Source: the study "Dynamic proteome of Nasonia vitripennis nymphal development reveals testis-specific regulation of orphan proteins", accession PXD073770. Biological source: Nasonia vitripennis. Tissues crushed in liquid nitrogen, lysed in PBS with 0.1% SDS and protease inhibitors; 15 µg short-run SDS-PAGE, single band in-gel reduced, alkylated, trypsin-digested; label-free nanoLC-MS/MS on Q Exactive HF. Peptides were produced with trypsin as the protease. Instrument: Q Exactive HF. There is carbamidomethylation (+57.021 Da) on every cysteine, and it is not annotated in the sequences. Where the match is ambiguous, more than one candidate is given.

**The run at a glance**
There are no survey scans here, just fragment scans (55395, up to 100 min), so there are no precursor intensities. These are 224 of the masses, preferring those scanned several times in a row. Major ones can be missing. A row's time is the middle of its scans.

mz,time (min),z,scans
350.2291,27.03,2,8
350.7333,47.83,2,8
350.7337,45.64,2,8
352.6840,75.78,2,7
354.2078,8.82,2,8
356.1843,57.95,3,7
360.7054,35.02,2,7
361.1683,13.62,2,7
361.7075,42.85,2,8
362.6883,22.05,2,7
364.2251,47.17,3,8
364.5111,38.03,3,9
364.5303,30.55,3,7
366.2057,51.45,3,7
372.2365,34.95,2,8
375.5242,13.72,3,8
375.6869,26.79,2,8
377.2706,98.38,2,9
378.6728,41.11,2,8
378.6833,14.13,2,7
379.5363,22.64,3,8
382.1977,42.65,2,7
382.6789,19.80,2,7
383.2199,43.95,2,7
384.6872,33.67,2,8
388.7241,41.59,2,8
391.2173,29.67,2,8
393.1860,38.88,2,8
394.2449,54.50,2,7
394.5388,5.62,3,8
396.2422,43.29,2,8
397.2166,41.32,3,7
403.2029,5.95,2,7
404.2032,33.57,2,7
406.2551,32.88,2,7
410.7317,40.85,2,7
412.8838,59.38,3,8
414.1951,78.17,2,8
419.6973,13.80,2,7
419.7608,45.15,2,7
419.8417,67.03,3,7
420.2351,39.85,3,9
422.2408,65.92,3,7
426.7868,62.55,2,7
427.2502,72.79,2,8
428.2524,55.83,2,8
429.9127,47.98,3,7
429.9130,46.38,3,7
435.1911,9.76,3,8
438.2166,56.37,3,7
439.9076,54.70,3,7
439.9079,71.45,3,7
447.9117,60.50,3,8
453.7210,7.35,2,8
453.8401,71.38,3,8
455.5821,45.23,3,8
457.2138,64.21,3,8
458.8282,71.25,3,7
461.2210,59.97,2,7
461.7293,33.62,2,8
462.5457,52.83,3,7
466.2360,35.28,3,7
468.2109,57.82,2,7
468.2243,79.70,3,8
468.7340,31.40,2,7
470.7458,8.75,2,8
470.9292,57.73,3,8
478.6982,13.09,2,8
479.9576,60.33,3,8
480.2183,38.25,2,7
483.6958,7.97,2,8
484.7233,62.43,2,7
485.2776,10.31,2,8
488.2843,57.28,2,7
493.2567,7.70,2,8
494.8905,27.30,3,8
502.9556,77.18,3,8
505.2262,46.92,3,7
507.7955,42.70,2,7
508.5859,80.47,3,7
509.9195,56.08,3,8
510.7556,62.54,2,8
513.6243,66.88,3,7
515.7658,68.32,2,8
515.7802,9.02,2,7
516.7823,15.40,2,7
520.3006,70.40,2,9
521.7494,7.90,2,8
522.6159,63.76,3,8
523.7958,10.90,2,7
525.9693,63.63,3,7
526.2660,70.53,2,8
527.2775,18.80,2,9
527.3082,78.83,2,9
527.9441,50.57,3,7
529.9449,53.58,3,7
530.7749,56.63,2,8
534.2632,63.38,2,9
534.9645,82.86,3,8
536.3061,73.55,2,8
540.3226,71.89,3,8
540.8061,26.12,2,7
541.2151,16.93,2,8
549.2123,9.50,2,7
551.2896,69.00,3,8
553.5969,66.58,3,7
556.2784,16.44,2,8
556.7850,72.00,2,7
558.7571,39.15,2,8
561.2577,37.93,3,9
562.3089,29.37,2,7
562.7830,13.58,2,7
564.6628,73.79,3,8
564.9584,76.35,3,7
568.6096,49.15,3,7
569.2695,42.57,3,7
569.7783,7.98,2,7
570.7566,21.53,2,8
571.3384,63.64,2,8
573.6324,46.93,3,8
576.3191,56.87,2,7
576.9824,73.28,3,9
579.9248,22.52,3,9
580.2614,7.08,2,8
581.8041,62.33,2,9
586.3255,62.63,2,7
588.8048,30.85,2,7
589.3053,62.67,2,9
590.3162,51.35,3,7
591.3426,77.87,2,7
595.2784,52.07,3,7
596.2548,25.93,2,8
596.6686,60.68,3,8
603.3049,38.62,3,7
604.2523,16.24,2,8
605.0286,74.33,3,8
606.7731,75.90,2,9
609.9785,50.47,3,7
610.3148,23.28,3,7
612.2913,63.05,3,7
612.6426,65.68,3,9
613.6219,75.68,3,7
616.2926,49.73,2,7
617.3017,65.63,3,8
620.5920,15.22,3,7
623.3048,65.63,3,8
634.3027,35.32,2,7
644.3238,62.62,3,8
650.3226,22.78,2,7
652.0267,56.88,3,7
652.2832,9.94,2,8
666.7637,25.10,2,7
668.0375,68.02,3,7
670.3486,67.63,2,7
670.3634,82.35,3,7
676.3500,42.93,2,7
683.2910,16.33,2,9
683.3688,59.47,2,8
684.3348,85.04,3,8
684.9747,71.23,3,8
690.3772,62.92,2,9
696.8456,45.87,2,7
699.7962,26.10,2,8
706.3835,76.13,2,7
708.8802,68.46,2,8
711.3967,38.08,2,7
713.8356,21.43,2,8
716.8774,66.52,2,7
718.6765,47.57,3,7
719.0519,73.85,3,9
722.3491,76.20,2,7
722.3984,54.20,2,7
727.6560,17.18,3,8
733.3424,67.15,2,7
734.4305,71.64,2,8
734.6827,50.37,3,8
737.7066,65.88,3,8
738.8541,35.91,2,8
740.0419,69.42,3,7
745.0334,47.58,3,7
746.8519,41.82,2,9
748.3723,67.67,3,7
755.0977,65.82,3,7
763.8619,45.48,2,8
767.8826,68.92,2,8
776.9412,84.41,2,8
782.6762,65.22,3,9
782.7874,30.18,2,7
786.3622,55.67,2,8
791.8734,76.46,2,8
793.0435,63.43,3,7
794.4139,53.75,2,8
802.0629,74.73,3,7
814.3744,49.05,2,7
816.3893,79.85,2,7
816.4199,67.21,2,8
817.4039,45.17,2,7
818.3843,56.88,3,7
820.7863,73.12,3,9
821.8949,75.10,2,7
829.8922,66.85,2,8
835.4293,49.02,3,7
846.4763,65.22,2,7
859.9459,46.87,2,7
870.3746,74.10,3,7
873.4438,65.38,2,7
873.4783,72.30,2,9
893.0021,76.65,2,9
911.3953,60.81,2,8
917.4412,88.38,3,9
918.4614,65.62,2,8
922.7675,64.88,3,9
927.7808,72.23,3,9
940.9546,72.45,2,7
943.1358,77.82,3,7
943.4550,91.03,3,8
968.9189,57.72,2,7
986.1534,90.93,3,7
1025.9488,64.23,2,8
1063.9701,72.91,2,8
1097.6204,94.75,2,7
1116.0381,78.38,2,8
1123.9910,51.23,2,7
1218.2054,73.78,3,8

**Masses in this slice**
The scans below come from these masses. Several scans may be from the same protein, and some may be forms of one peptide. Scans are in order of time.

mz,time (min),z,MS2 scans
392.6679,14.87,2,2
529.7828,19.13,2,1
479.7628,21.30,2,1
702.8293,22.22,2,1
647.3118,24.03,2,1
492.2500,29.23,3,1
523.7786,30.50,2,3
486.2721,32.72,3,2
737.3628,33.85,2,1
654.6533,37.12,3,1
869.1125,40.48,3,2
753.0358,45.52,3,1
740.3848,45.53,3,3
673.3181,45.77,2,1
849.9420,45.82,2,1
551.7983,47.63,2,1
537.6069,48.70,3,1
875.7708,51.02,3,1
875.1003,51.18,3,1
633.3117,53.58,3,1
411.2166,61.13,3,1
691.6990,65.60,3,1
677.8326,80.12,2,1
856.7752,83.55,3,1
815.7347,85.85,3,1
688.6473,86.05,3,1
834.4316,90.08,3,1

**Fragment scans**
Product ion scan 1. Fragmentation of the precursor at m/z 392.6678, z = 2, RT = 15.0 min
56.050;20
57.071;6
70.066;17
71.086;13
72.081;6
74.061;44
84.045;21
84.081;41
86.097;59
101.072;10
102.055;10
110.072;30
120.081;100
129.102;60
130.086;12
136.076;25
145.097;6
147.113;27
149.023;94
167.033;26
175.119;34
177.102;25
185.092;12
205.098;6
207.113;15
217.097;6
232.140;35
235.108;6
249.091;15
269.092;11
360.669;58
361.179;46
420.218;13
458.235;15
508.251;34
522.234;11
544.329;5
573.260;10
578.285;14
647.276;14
Rank 1: not identified

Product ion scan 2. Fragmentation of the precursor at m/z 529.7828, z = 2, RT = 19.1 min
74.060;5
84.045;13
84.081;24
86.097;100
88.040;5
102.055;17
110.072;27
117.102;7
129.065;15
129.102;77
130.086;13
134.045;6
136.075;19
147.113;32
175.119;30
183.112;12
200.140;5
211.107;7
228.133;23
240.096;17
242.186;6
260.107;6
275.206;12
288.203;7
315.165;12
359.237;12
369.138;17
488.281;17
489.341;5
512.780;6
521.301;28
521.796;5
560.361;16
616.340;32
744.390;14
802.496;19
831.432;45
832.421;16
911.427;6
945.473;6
Rank 1: LNSQQEALR
Est. probability: 0.99
From: Tetratricopeptide repeat protein 25 (A0A7M7LRY4)
Peak labels: 84.045 [imm. E-H2O], 86.097 [imm. L/I], 102.055 [imm. E], 175.119 [y1], 200.140 [a2], 211.107 [b2-NH3], 228.133 [b2], 288.203 [y2], 315.165 [b3], 359.237 [y3], 488.281 [y4], 616.340 [y5], 744.390 [y6], 831.432 [y7], 945.473 [y8]

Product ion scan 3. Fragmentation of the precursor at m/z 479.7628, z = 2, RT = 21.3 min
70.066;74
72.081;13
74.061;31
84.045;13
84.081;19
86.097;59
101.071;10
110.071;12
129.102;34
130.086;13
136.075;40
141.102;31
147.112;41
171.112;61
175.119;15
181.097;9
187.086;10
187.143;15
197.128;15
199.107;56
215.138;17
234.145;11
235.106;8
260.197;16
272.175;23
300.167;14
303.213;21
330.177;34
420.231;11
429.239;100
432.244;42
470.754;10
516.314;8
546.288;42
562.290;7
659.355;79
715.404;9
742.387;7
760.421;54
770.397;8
Rank 1: TPTINPTSK
Est. probability: 0.99
From: J domain-containing protein (A0A7M7QUH4)
Peak labels: 70.066 [imm. P], 74.061 [a1], 84.081 [imm. K-NH3], 86.097 [imm. L/I], 129.102 [y1-H2O], 130.086 [y1-NH3], 147.112 [y1], 171.112 [a2], 181.097 [b2-H2O], 187.143 [TI-CO internal], 197.128 [TI-H2O internal], 199.107 [b2], 215.138 [TI internal], 234.145 [y2], 420.231 [y8-H2O^2], 429.239 [y8^2], 432.244 [y4], 470.754 [prec-H2O^2], 546.288 [y5], 760.421 [y7]

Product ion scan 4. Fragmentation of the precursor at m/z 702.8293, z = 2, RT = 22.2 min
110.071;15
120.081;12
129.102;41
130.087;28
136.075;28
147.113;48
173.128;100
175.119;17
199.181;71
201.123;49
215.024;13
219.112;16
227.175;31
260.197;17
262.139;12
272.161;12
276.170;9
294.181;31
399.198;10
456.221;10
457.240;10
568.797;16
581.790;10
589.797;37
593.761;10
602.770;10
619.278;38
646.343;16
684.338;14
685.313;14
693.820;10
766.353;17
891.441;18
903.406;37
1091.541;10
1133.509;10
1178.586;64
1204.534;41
Rank 1: SIATEHFYGHDK
Est. probability: 0.99
From: UBA domain-containing protein (A0A7M7HGS8)
Peak labels: 110.071 [imm. H], 120.081 [imm. F], 129.102 [y1-H2O], 130.087 [y1-NH3], 136.075 [imm. Y], 147.113 [y1], 173.128 [a2], 201.123 [b2], 262.139 [y2], 272.161 [b3], 399.198 [y3], 456.221 [y4], 593.761 [y10-H2O^2], 602.770 [y10^2], 619.278 [y5], 693.820 [prec-H2O^2], 766.353 [y6], 903.406 [y7], 1133.509 [y9], 1204.534 [y10]

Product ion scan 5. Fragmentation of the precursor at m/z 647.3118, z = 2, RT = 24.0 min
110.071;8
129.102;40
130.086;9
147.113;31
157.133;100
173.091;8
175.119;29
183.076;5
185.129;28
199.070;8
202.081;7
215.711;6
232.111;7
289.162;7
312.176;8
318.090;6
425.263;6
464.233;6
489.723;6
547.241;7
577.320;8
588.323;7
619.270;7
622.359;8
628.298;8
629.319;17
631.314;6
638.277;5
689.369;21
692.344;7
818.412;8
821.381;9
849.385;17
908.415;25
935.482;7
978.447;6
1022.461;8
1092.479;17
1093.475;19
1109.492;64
Rank 1: AISNSEDLESTK
Est. probability: 0.99
From: Armadillo segment polarity protein (100119214, A0A7M7QX19)
Peak labels: 129.102 [y1-H2O], 130.086 [y1-NH3], 147.113 [y1], 157.133 [a2], 185.129 [b2], 202.081 [SN internal], 464.233 [y4], 577.320 [y5], 692.344 [y6], 821.381 [y7], 908.415 [y8], 1022.461 [y9], 1092.479 [y10-NH3], 1109.492 [y10]
Probably co-isolated: EADCETYLHR, charge 2, m/z 647.28; its peaks: 175.119 [y1], 312.176 [y2], 425.263 [y3], 588.323 [y4], 689.369 [y5], 818.412 [y6], 978.447 [y7], 1093.475 [y8]

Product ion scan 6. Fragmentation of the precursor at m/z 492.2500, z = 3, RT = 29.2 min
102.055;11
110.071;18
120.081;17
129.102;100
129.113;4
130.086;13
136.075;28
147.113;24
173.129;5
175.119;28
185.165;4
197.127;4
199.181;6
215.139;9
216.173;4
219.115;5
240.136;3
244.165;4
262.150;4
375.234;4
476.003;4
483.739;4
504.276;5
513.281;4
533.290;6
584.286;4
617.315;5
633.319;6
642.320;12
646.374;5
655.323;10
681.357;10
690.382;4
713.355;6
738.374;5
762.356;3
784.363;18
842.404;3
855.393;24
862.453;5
Rank 1: no confident match

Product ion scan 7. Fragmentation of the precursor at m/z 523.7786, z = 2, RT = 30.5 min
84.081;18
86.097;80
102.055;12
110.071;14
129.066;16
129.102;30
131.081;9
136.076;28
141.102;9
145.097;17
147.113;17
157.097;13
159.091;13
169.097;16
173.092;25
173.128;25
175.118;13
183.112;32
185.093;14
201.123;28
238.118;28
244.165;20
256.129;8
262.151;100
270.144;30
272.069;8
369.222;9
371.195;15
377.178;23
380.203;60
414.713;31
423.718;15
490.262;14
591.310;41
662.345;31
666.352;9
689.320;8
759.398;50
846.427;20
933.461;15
Rank 1: none found

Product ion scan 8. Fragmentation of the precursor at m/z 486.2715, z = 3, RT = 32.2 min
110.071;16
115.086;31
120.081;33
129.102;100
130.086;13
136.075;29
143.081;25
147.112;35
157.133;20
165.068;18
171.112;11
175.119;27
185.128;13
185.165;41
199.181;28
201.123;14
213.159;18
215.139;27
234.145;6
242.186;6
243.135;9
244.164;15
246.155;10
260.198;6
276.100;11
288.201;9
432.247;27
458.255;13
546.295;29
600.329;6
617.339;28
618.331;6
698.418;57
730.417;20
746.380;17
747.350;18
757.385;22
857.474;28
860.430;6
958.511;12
Relative to scan 3, the neutral mass is about 498.28 Da heavier. The peaks in common include that scan's y1, y2, y4 and y5.
Rank 1: AADIKTPTINPTSK
Est. probability: 0.99
From: J domain-containing protein (A0A7M7QUH4)
Peak labels: 115.086 [a2], 129.102 [y1-H2O], 130.086 [y1-NH3], 143.081 [b2], 147.112 [y1], 234.145 [y2], 432.247 [y4], 546.295 [y5], 600.329 [b6], 857.474 [y8], 958.511 [y9]

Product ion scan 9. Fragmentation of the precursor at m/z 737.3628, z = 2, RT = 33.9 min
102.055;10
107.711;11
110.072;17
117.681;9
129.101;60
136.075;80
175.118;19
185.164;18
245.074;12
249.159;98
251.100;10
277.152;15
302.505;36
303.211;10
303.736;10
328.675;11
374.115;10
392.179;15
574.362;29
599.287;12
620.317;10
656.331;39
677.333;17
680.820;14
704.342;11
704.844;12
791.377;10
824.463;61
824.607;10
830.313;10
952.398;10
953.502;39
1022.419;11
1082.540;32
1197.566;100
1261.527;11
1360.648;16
Rank 1: LYDEESYSAIRK
Est. probability: 0.99
From: Translocon-associated protein subunit delta (100115407, A0A7M7G9P2)
Peak labels: 102.055 [imm. E], 129.101 [y1-H2O], 136.075 [imm. Y], 245.074 [DE internal], 249.159 [a2], 251.100 [SY internal], 277.152 [b2], 303.211 [y2], 374.115 [DEE internal], 392.179 [b3], 574.362 [y5], 599.287 [y10^2], 680.820 [y11^2], 824.463 [y7], 953.502 [y8], 1082.540 [y9], 1197.566 [y10]

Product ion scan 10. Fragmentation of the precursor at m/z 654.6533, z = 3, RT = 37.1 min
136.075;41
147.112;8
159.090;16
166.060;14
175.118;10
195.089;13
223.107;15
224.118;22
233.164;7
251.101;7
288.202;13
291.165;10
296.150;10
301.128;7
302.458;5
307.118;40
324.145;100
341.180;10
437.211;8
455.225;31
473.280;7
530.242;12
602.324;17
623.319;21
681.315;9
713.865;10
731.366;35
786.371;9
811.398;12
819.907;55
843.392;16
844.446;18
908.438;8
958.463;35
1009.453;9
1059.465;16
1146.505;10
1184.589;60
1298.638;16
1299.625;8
Rank 1: WHPDKNPENLEEANIR
Est. probability: 0.99
From: J domain-containing protein (A0A7M7QUH4)
Peak labels: 159.090 [imm. W], 175.118 [y1], 288.202 [y2], 296.150 [a2], 324.145 [b2], 341.180 [PDK internal], 455.225 [PDKN internal], 473.280 [y4], 602.324 [y5], 681.315 [PDKNPE internal], 713.865 [y12^2], 731.366 [y6], 811.398 [y14-NH3^2], 819.907 [y14^2], 844.446 [y7], 1184.589 [y10], 1298.638 [y11]

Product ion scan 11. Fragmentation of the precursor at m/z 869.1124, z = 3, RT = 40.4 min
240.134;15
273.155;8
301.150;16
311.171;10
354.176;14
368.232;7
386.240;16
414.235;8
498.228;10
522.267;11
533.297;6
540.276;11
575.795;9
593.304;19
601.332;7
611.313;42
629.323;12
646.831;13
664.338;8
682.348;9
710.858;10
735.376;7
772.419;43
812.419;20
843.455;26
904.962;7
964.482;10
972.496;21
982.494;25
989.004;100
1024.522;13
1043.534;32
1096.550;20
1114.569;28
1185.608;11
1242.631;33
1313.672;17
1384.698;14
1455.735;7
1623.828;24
Rank 1: IGSGVGSAPAGGAPAAAAGAAAEAPAAKEEK
Est. probability: 0.99
From: Large ribosomal subunit protein P1 (100117550, A0A7M7G3F8)
Peak labels: 240.134 [b3-H2O], 301.150 [GSGV internal], 311.171 [APAA internal], 354.176 [PAGGA internal], 386.240 [a5], 414.235 [b5], 522.267 [y10^2], 533.297 [y4], 540.276 [b7-H2O], 593.304 [y12^2], 601.332 [a8], 611.313 [b8-H2O], 629.323 [b8], 772.419 [y7], 812.419 [y18^2], 843.455 [y8], 904.962 [y21^2], 964.482 [b13-H2O], 972.496 [y9], 982.494 [b13], 989.004 [y23^2], 1024.522 [y24^2], 1043.534 [y10], 1096.550 [y26^2], 1114.569 [y11], 1185.608 [y12], 1242.631 [y13], 1313.672 [y14], 1384.698 [y15], 1455.735 [y16], 1623.828 [y18]

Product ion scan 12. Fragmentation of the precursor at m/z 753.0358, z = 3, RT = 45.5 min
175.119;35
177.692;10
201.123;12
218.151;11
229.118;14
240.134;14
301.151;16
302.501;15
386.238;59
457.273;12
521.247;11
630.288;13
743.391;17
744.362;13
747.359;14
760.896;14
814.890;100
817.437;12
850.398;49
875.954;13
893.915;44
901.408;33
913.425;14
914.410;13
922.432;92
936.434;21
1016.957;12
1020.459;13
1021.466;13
Rank 1: IGSGVGSAPAGGAPAAAAGAAAEAPAAK plus a calcium ion in place of two protons (+37.947 Da), site not determined
Est. probability: 0.40
From: Large ribosomal subunit protein P1 (100117550, A0A7M7G3F8), if the peptide is right
Peak labels: 201.123 [y2-NH3], 218.151 [y2], 240.134 [b3-H2O], 301.151 [GSGV internal], 386.238 [y4], 457.273 [y5], 747.359 [prec-NH3^3], 814.890 [y20^2], 850.398 [y21^2], 893.915 [y22^2], 913.425 [y23-H2O^2], 922.432 [y23^2]

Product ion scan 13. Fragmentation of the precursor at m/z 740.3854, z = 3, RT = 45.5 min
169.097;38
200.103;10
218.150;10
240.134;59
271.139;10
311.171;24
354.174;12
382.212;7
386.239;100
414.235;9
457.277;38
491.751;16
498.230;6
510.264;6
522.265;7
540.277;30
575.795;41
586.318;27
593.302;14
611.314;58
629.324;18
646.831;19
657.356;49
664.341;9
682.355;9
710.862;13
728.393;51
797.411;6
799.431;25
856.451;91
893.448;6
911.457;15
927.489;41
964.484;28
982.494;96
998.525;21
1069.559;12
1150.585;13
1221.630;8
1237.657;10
Compared with scan 11, this peptide measures about 386.18 Da lighter. The peaks in common include that scan's b5, b8 and b13. Shifted by that mass: that scan's y7 to 386.239 (y4 here), y8 to 457.277 (y5 here), y9 to 586.318 (y6 here), y10 to 657.356 (y7 here), y11 to 728.393 (y8 here).
Rank 1: IGSGVGSAPAGGAPAAAAGAAAEAPAAK
Est. probability: 0.99
From: Large ribosomal subunit protein P1 (100117550, A0A7M7G3F8)
Peak labels: 169.097 [AP internal], 200.103 [AAG internal], 218.150 [y2], 240.134 [b3-H2O], 271.139 [AAAG internal], 311.171 [APAA internal], 354.174 [PAGGA internal], 386.239 [y4], 414.235 [b5], 457.277 [y5], 540.277 [b7-H2O], 586.318 [y6], 611.314 [b8-H2O], 629.324 [b8], 657.356 [y7], 728.393 [y8], 797.411 [b10], 799.431 [y9], 856.451 [y10], 893.448 [b12-H2O], 911.457 [b12], 927.489 [y11], 964.484 [b13-H2O], 982.494 [b13], 998.525 [y12], 1069.559 [y13], 1150.585 [b15], 1221.630 [b16], 1237.657 [y15]

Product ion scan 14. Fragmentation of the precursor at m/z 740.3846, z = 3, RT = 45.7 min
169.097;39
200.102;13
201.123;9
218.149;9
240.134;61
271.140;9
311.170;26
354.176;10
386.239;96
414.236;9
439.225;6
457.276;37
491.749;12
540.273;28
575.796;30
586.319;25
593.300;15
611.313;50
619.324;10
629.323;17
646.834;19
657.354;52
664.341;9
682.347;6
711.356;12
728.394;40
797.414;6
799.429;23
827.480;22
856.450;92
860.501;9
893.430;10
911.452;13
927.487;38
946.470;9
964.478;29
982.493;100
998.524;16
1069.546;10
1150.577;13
Same precursor as scan 13 and at about the same time. Recurring here: that scan's y5, y6, y7, y8, y9, y10, y11 and y12.
Rank 1: IGSGVGSAPAGGAPAAAAGAAAEAPAAK
Est. probability: 0.99
From: Large ribosomal subunit protein P1 (100117550, A0A7M7G3F8)
Peak labels: 169.097 [AP internal], 200.102 [AAG internal], 201.123 [y2-NH3], 218.149 [y2], 240.134 [b3-H2O], 271.140 [AAAG internal], 311.170 [APAA internal], 354.176 [PAGGA internal], 386.239 [y4], 414.236 [b5], 439.225 [PAAAAG internal], 457.276 [y5], 540.273 [b7-H2O], 586.319 [y6], 611.313 [b8-H2O], 619.324 [y15^2], 629.323 [b8], 657.354 [y7], 728.394 [y8], 797.414 [b10], 799.429 [y9], 856.450 [y10], 911.452 [b12], 927.487 [y11], 964.478 [b13-H2O], 982.493 [b13], 998.524 [y12], 1150.577 [b15]

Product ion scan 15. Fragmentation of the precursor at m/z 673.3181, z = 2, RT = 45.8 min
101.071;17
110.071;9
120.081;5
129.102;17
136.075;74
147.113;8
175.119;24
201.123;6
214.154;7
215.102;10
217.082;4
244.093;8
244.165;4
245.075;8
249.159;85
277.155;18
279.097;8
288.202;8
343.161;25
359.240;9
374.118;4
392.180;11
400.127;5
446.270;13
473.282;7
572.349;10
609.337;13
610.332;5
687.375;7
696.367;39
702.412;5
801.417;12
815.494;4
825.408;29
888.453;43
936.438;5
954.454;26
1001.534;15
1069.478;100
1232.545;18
Compared with scan 9, this peptide measures about 128.09 Da lighter. Recurring here: scan 9's b2 and b3. Moved by the same mass: scan 9's y2 to 175.119 (y1 here), y5 to 446.270 (y4 here), y7 to 696.367 (y6 here), y8 to 825.408 (y7 here), y9 to 954.454 (y8 here).
Rank 1: LYDEESYSAIR
Est. probability: 0.99
From: Translocon-associated protein subunit delta (100115407, A0A7M7G9P2)
Peak labels: 136.075 [imm. Y], 175.119 [y1], 217.082 [ES internal], 245.075 [DE internal], 249.159 [a2], 277.155 [b2], 279.097 [YD internal], 288.202 [y2], 359.240 [y3], 374.118 [DEE internal], 392.180 [b3], 446.270 [y4], 609.337 [y5], 696.367 [y6], 825.408 [y7], 936.438 [y8-H2O], 954.454 [y8], 1069.478 [y9], 1232.545 [y10]

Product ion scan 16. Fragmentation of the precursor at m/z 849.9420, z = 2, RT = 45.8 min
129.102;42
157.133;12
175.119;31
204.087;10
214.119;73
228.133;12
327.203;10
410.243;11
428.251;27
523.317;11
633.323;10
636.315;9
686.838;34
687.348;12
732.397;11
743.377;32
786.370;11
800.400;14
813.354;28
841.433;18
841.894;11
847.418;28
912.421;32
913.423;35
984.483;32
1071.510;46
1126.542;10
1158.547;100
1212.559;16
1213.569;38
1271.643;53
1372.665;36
Rank 1: VNITLSSHDVNGLSSR
Est. probability: 0.99
From: 4a-hydroxytetrahydrobiopterin dehydratase (A0A7M7Q4K9)
Peak labels: 175.119 [y1], 214.119 [b2], 228.133 [NI internal], 327.203 [b3], 410.243 [b4-H2O], 428.251 [b4], 523.317 [b5-H2O], 633.323 [y6], 636.315 [y12^2], 686.838 [y13^2], 732.397 [y7], 743.377 [y14^2], 800.400 [y15^2], 841.433 [prec-NH3^2], 847.418 [y8], 984.483 [y9], 1071.510 [y10], 1158.547 [y11], 1271.643 [y12], 1372.665 [y13]

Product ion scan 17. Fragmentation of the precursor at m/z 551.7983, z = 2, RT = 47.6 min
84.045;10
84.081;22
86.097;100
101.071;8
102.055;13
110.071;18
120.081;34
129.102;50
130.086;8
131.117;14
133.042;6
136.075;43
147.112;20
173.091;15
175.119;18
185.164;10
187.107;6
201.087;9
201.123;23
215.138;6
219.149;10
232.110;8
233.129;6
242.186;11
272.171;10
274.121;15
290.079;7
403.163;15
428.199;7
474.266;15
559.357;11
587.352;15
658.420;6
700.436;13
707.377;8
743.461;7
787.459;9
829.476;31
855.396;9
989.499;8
Rank 1: ICELLTTPR
Est. probability: 0.99
From: Serine/threonine-protein phosphatase 4 regulatory subunit 2 (A0A7M7GIS0)
Peak labels: 84.045 [imm. E-H2O], 86.097 [imm. L/I], 102.055 [imm. E], 133.042 [imm. C(cam)], 175.119 [y1], 272.171 [y2], 274.121 [b2], 403.163 [b3], 474.266 [y4], 587.352 [y5], 700.436 [y6], 829.476 [y7], 989.499 [y8]

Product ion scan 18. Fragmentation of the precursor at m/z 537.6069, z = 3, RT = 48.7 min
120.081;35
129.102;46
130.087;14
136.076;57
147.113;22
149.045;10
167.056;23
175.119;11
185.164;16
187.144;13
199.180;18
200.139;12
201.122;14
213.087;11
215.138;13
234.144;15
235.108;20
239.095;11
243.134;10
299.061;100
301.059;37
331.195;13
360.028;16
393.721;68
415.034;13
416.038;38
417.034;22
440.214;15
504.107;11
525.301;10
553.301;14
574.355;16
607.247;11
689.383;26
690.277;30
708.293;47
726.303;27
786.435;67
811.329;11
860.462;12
Rank 1: EGDHSVTVPDINISK
Est. probability: 0.90
From: Angiogenic factor with G patch and FHA domains 1 (A0A7M7HA81)
Peak labels: 129.102 [y1-H2O], 130.087 [y1-NH3], 147.113 [y1], 234.144 [y2], 393.721 [y7^2], 440.214 [PDIN internal], 553.301 [PDINI internal], 574.355 [y5], 607.247 [b6-H2O], 689.383 [y6], 708.293 [b7-H2O], 726.303 [b7], 786.435 [y7]

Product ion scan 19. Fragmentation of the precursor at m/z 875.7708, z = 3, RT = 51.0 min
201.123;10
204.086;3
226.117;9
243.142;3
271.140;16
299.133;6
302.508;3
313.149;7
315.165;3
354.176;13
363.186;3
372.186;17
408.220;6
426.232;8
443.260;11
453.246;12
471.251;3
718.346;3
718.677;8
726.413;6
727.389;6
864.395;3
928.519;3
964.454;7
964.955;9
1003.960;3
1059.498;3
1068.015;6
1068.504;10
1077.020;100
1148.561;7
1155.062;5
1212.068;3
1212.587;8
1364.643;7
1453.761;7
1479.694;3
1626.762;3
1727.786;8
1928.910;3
Rank 1: TVNGVPQSITFDESASSTSRPVTDK at M+2
Est. probability: 0.90
From: J domain-containing protein (A0A7M7QUH4)
Peak labels: 201.123 [b2], 226.117 [PQ internal], 271.140 [VNG internal], 313.149 [PQS internal], 315.165 [b3], 354.176 [b4-H2O], 363.186 [y3], 372.186 [b4], 426.232 [PQSI internal], 443.260 [a5], 453.246 [b5-H2O], 471.251 [b5], 864.395 [y16^2], 964.454 [y18^2], 964.955 [y18^2 13C], 1068.015 [y20-H2O^2], 1068.504 [y20-NH3^2], 1077.020 [y20^2], 1155.062 [y22^2], 1212.068 [y23^2], 1364.643 [y13], 1479.694 [y14], 1626.762 [y15], 1727.786 [y16]

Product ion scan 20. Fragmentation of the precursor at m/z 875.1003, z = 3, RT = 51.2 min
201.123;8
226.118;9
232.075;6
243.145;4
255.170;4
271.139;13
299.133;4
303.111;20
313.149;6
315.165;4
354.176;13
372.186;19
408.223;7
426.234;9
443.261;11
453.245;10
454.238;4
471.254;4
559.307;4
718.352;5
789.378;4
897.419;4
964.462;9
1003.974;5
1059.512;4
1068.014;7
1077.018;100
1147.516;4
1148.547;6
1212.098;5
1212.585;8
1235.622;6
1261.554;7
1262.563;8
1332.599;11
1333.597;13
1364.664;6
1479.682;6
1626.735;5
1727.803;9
Rank 1: TVNGVPQSITFDESASSTSRPVTDK
Est. probability: 0.90
From: J domain-containing protein (A0A7M7QUH4)
Peak labels: 201.123 [b2], 226.118 [PQ internal], 271.139 [VNG internal], 313.149 [PQS internal], 315.165 [b3], 354.176 [b4-H2O], 372.186 [b4], 426.234 [PQSI internal], 443.261 [a5], 453.245 [b5-H2O], 471.254 [b5], 559.307 [y5], 964.462 [y18^2], 1068.014 [y20-H2O^2], 1077.018 [y20^2], 1235.622 [y12], 1364.664 [y13], 1479.682 [y14], 1727.803 [y16]
Probably co-isolated: CAAIANSYYTCAINR, charge 2, m/z 874.40; its peaks: 232.075 [b2], 303.111 [b3], 897.419 [y7], 1147.516 [y9], 1261.554 [y10], 1332.599 [y11]

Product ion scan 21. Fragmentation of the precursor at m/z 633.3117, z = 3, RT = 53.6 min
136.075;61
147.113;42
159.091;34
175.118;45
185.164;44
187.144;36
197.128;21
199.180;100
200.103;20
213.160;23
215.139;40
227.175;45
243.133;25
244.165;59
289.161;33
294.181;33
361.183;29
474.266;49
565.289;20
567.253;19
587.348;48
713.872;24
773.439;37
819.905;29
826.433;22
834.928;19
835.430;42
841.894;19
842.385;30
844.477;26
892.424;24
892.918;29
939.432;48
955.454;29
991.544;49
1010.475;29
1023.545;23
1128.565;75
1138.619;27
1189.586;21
Rank 1: ITGNNHANACAWLLGER at M+1
Est. probability: 0.98
From: UBA domain-containing protein (A0A7M7HGS8)
Peak labels: 159.091 [imm. W], 175.118 [y1], 187.144 [a2], 197.128 [b2-H2O], 215.139 [b2], 244.165 [a3], 294.181 [y5^2], 361.183 [y3], 474.266 [y4], 587.348 [y5], 773.439 [y6], 841.894 [y15^2], 844.477 [y7], 892.424 [y16^2], 892.918 [y16^2 13C], 1189.586 [y10]

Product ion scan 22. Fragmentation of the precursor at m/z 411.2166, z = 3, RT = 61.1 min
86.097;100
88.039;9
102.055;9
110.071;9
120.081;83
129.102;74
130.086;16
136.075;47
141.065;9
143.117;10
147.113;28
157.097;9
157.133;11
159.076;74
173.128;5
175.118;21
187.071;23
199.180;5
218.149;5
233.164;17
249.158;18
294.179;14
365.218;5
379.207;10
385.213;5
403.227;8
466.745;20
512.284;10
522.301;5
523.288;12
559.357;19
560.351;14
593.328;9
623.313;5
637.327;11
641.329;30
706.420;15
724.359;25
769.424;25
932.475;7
Rank 1: DALYKEFAFK
Est. probability: 0.99
From: 4a-hydroxytetrahydrobiopterin dehydratase (A0A7M7Q4K9)
Peak labels: 86.097 [imm. L/I], 88.039 [a1], 102.055 [imm. E], 120.081 [imm. F], 129.102 [y1-H2O], 130.086 [y1-NH3], 136.075 [imm. Y], 147.113 [y1], 159.076 [a2], 187.071 [b2], 294.179 [y2], 365.218 [y3], 385.213 [y6^2], 466.745 [y7^2], 512.284 [y4], 523.288 [y8^2], 623.313 [y5-H2O], 641.329 [y5], 769.424 [y6], 932.475 [y7]

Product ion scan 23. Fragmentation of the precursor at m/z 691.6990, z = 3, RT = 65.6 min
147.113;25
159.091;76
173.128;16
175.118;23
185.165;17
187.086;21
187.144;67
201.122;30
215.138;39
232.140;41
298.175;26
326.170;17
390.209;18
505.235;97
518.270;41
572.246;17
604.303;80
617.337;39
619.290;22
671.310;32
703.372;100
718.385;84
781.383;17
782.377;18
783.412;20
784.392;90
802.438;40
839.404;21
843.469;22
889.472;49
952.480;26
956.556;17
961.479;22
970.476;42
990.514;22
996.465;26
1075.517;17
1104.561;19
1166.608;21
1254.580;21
Rank 1: EKDISPLLTNGWTVQTNR at M+1
Est. probability: 0.98
From: 4a-hydroxytetrahydrobiopterin dehydratase (A0A7M7Q4K9)
Peak labels: 159.091 [imm. W], 175.118 [y1], 187.086 [b3^2], 298.175 [ISP internal], 390.209 [y3], 518.270 [y4], 617.337 [y5], 718.385 [y6], 783.412 [b7], 961.479 [y8], 1075.517 [y9]

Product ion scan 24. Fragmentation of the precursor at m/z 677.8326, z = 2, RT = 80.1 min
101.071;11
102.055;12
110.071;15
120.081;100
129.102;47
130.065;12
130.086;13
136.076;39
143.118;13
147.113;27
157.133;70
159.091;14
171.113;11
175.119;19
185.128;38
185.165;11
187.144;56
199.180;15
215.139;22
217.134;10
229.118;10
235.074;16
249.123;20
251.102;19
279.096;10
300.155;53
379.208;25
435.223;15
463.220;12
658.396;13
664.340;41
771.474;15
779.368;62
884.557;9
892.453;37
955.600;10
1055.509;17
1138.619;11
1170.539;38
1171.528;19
Rank 1: AIDYIDGLDFGR
Est. probability: 0.99
From: Tetratricopeptide repeat protein 25 (A0A7M7LRY4)
Peak labels: 120.081 [imm. F], 136.076 [imm. Y], 143.118 [GL-CO internal], 157.133 [a2], 171.113 [GL internal], 175.119 [y1], 185.128 [b2], 229.118 [ID internal], 251.102 [DY-CO internal], 279.096 [DY internal], 300.155 [b3], 379.208 [y3], 435.223 [a4], 463.220 [b4], 664.340 [y6], 779.368 [y7], 892.453 [y8], 1055.509 [y9], 1170.539 [y10]

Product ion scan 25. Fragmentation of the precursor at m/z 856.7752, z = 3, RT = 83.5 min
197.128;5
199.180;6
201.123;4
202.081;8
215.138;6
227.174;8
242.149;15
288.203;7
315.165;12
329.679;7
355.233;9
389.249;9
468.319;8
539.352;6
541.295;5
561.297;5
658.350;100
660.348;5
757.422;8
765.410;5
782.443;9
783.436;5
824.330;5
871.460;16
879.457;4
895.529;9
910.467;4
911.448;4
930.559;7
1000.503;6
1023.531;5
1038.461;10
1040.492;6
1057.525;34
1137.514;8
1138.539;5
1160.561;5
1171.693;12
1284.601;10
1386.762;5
Rank 1: AAVLLANEIIEDCVGENVPGDTLR
Est. probability: 0.99
From: Tetratricopeptide repeat protein 25 (A0A7M7LRY4)
Peak labels: 197.128 [VP internal], 199.180 [LL-CO internal], 215.138 [TL internal], 227.174 [LL internal], 242.149 [b3], 288.203 [y2], 329.679 [y6^2], 355.233 [b4], 389.249 [y3], 468.319 [b5], 539.352 [b6], 561.297 [y5], 658.350 [y6], 757.422 [y7], 765.410 [b8-NH3], 782.443 [b8], 871.460 [y8], 895.529 [b9], 1000.503 [y9], 1040.492 [y10-NH3], 1057.525 [y10]

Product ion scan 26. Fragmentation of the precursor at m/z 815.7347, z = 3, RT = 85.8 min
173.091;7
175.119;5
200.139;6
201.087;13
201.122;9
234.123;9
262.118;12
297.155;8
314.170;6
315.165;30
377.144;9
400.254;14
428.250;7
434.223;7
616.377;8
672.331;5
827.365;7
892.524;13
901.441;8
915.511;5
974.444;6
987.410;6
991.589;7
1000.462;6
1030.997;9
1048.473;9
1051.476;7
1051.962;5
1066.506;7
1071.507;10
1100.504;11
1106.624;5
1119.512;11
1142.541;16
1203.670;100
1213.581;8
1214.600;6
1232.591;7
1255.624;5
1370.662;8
Rank 1: none found

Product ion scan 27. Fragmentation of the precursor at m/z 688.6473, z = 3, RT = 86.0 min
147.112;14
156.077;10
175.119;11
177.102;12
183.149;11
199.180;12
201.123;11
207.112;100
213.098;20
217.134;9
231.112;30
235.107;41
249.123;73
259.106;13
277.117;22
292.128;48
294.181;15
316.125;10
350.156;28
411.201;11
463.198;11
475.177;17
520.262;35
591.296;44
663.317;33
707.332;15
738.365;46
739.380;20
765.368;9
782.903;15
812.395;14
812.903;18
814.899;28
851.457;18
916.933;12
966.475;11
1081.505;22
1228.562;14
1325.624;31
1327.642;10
Rank 1: EFFGGNSPFDDLFAGLHGH
Est. probability: 0.99
From: J domain-containing protein (A0A7M7QUH4)
Peak labels: 156.077 [y1], 213.098 [y2], 249.123 [a2], 259.106 [b2-H2O], 277.117 [b2], 316.125 [GGNS internal], 350.156 [y3], 463.198 [b4-H2O], 520.262 [y5], 591.296 [y6], 663.317 [y12^2], 738.365 [y7], 851.457 [y8], 966.475 [y9], 1081.505 [y10], 1228.562 [y11], 1325.624 [y12]

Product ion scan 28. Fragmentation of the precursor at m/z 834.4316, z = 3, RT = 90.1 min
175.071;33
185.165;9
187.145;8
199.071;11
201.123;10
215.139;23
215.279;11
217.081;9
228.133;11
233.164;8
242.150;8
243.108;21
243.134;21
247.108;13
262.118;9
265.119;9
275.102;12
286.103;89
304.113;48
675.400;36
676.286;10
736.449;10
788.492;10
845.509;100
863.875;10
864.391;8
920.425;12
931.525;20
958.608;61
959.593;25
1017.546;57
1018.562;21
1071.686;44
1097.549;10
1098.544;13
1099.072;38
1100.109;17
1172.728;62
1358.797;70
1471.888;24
Rank 1: SSEYGDENFLWTLLGLSEALKK at M+1
Est. probability: 0.99
From: Tetratricopeptide repeat protein 25 (A0A7M7LRY4)
Peak labels: 175.071 [b2], 187.145 [TL-CO internal], 199.071 [SE-H2O internal], 201.123 [LS internal], 215.139 [TL internal], 217.081 [SE internal], 262.118 [NF internal], 286.103 [b3-H2O], 304.113 [b3], 675.400 [y6], 736.449 [y13^2], 788.492 [y7], 845.509 [y8], 931.525 [y16^2], 958.608 [y9], 1017.546 [y18^2], 1071.686 [y10], 1099.072 [y19^2], 1172.728 [y11], 1358.797 [y12], 1471.888 [y13]

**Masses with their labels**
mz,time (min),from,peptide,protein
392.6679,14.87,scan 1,unassigned,-
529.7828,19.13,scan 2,LNSQQEALR,Tetratricopeptide repeat protein 25 (A0A7M7LRY4)
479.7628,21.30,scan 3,TPTINPTSK,J domain-containing protein (A0A7M7QUH4)
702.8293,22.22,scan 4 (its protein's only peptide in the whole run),SIATEHFYGHDK,UBA domain-containing protein (A0A7M7HGS8) (rests on one peptide)
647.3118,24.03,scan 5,AISNSEDLESTK,Armadillo segment polarity protein (A0A7M7QX19)
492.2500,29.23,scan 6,unassigned,-
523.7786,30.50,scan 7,unassigned,-
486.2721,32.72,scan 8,AADIKTPTINPTSK,J domain-containing protein (A0A7M7QUH4)
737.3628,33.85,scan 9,LYDEESYSAIRK,Translocon-associated protein subunit delta (A0A7M7G9P2)
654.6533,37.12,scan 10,WHPDKNPENLEEANIR,J domain-containing protein (A0A7M7QUH4)
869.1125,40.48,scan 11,IGSGVGSAPAGGAPAAAAGAAAEAPAAKEEK,Large ribosomal subunit protein P1 (A0A7M7G3F8)
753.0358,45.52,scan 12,"IGSGVGSAPAGGAPAAAAGAAAEAPAAK plus a calcium ion in place of two protons (+37.947 Da), site not determined (only a guess)","Large ribosomal subunit protein P1 (A0A7M7G3F8), if the peptide is right"
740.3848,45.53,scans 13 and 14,IGSGVGSAPAGGAPAAAAGAAAEAPAAK,Large ribosomal subunit protein P1 (A0A7M7G3F8)
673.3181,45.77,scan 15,LYDEESYSAIR,Translocon-associated protein subunit delta (A0A7M7G9P2)
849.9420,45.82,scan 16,VNITLSSHDVNGLSSR,4a-hydroxytetrahydrobiopterin dehydratase (A0A7M7Q4K9)
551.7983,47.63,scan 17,ICELLTTPR,Serine/threonine-protein phosphatase 4 regulatory subunit 2 (A0A7M7GIS0)
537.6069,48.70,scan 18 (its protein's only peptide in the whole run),EGDHSVTVPDINISK,Angiogenic factor with G patch and FHA domains 1 (A0A7M7HA81) (rests on one peptide)
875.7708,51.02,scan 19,TVNGVPQSITFDESASSTSRPVTDK at M+2,J domain-containing protein (A0A7M7QUH4)
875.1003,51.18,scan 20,TVNGVPQSITFDESASSTSRPVTDK,J domain-containing protein (A0A7M7QUH4)
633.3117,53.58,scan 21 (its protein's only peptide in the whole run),ITGNNHANACAWLLGER at M+1,UBA domain-containing protein (A0A7M7HGS8) (rests on one peptide)
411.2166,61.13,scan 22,DALYKEFAFK,4a-hydroxytetrahydrobiopterin dehydratase (A0A7M7Q4K9)
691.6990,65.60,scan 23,EKDISPLLTNGWTVQTNR at M+1,4a-hydroxytetrahydrobiopterin dehydratase (A0A7M7Q4K9)
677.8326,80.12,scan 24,AIDYIDGLDFGR,Tetratricopeptide repeat protein 25 (A0A7M7LRY4)
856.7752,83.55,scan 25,AAVLLANEIIEDCVGENVPGDTLR,Tetratricopeptide repeat protein 25 (A0A7M7LRY4)
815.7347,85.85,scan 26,unassigned,-
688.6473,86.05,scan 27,EFFGGNSPFDDLFAGLHGH,J domain-containing protein (A0A7M7QUH4)
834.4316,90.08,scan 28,SSEYGDENFLWTLLGLSEALKK at M+1,Tetratricopeptide repeat protein 25 (A0A7M7LRY4)

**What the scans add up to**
- Scans 2, 24, 25 and 28: 4 peptides of Tetratricopeptide repeat protein 25 (A0A7M7LRY4). These scans cover residues 46-67, 124-147, 251-259 and 506-517 of its 617 residues.
- Scans 3, 8, 10, 19, 20 and 27: 5 peptides of J domain-containing protein (A0A7M7QUH4). These scans cover residues 30-45, 149-167 and 267-305 of its 362 residues.
- Scans 4 and 21: 2 peptides of UBA domain-containing protein (A0A7M7HGS8). These scans cover residues 74-85 and 359-375 of its 460 residues.
- Scans 9 and 15: 2 peptides of Translocon-associated protein subunit delta (100115407, A0A7M7G9P2). These scans cover residues 102-113 of its 169 residues.
- Scans 11, 13 and 14: 2 peptides of Large ribosomal subunit protein P1 (100117550, A0A7M7G3F8). These scans cover residues 63-93 of its 112 residues. Scan 12 may belong here too.
- Scans 16, 22 and 23: 3 peptides of 4a-hydroxytetrahydrobiopterin dehydratase (A0A7M7Q4K9). These scans cover residues 378-405 and 437-452 of its 469 residues.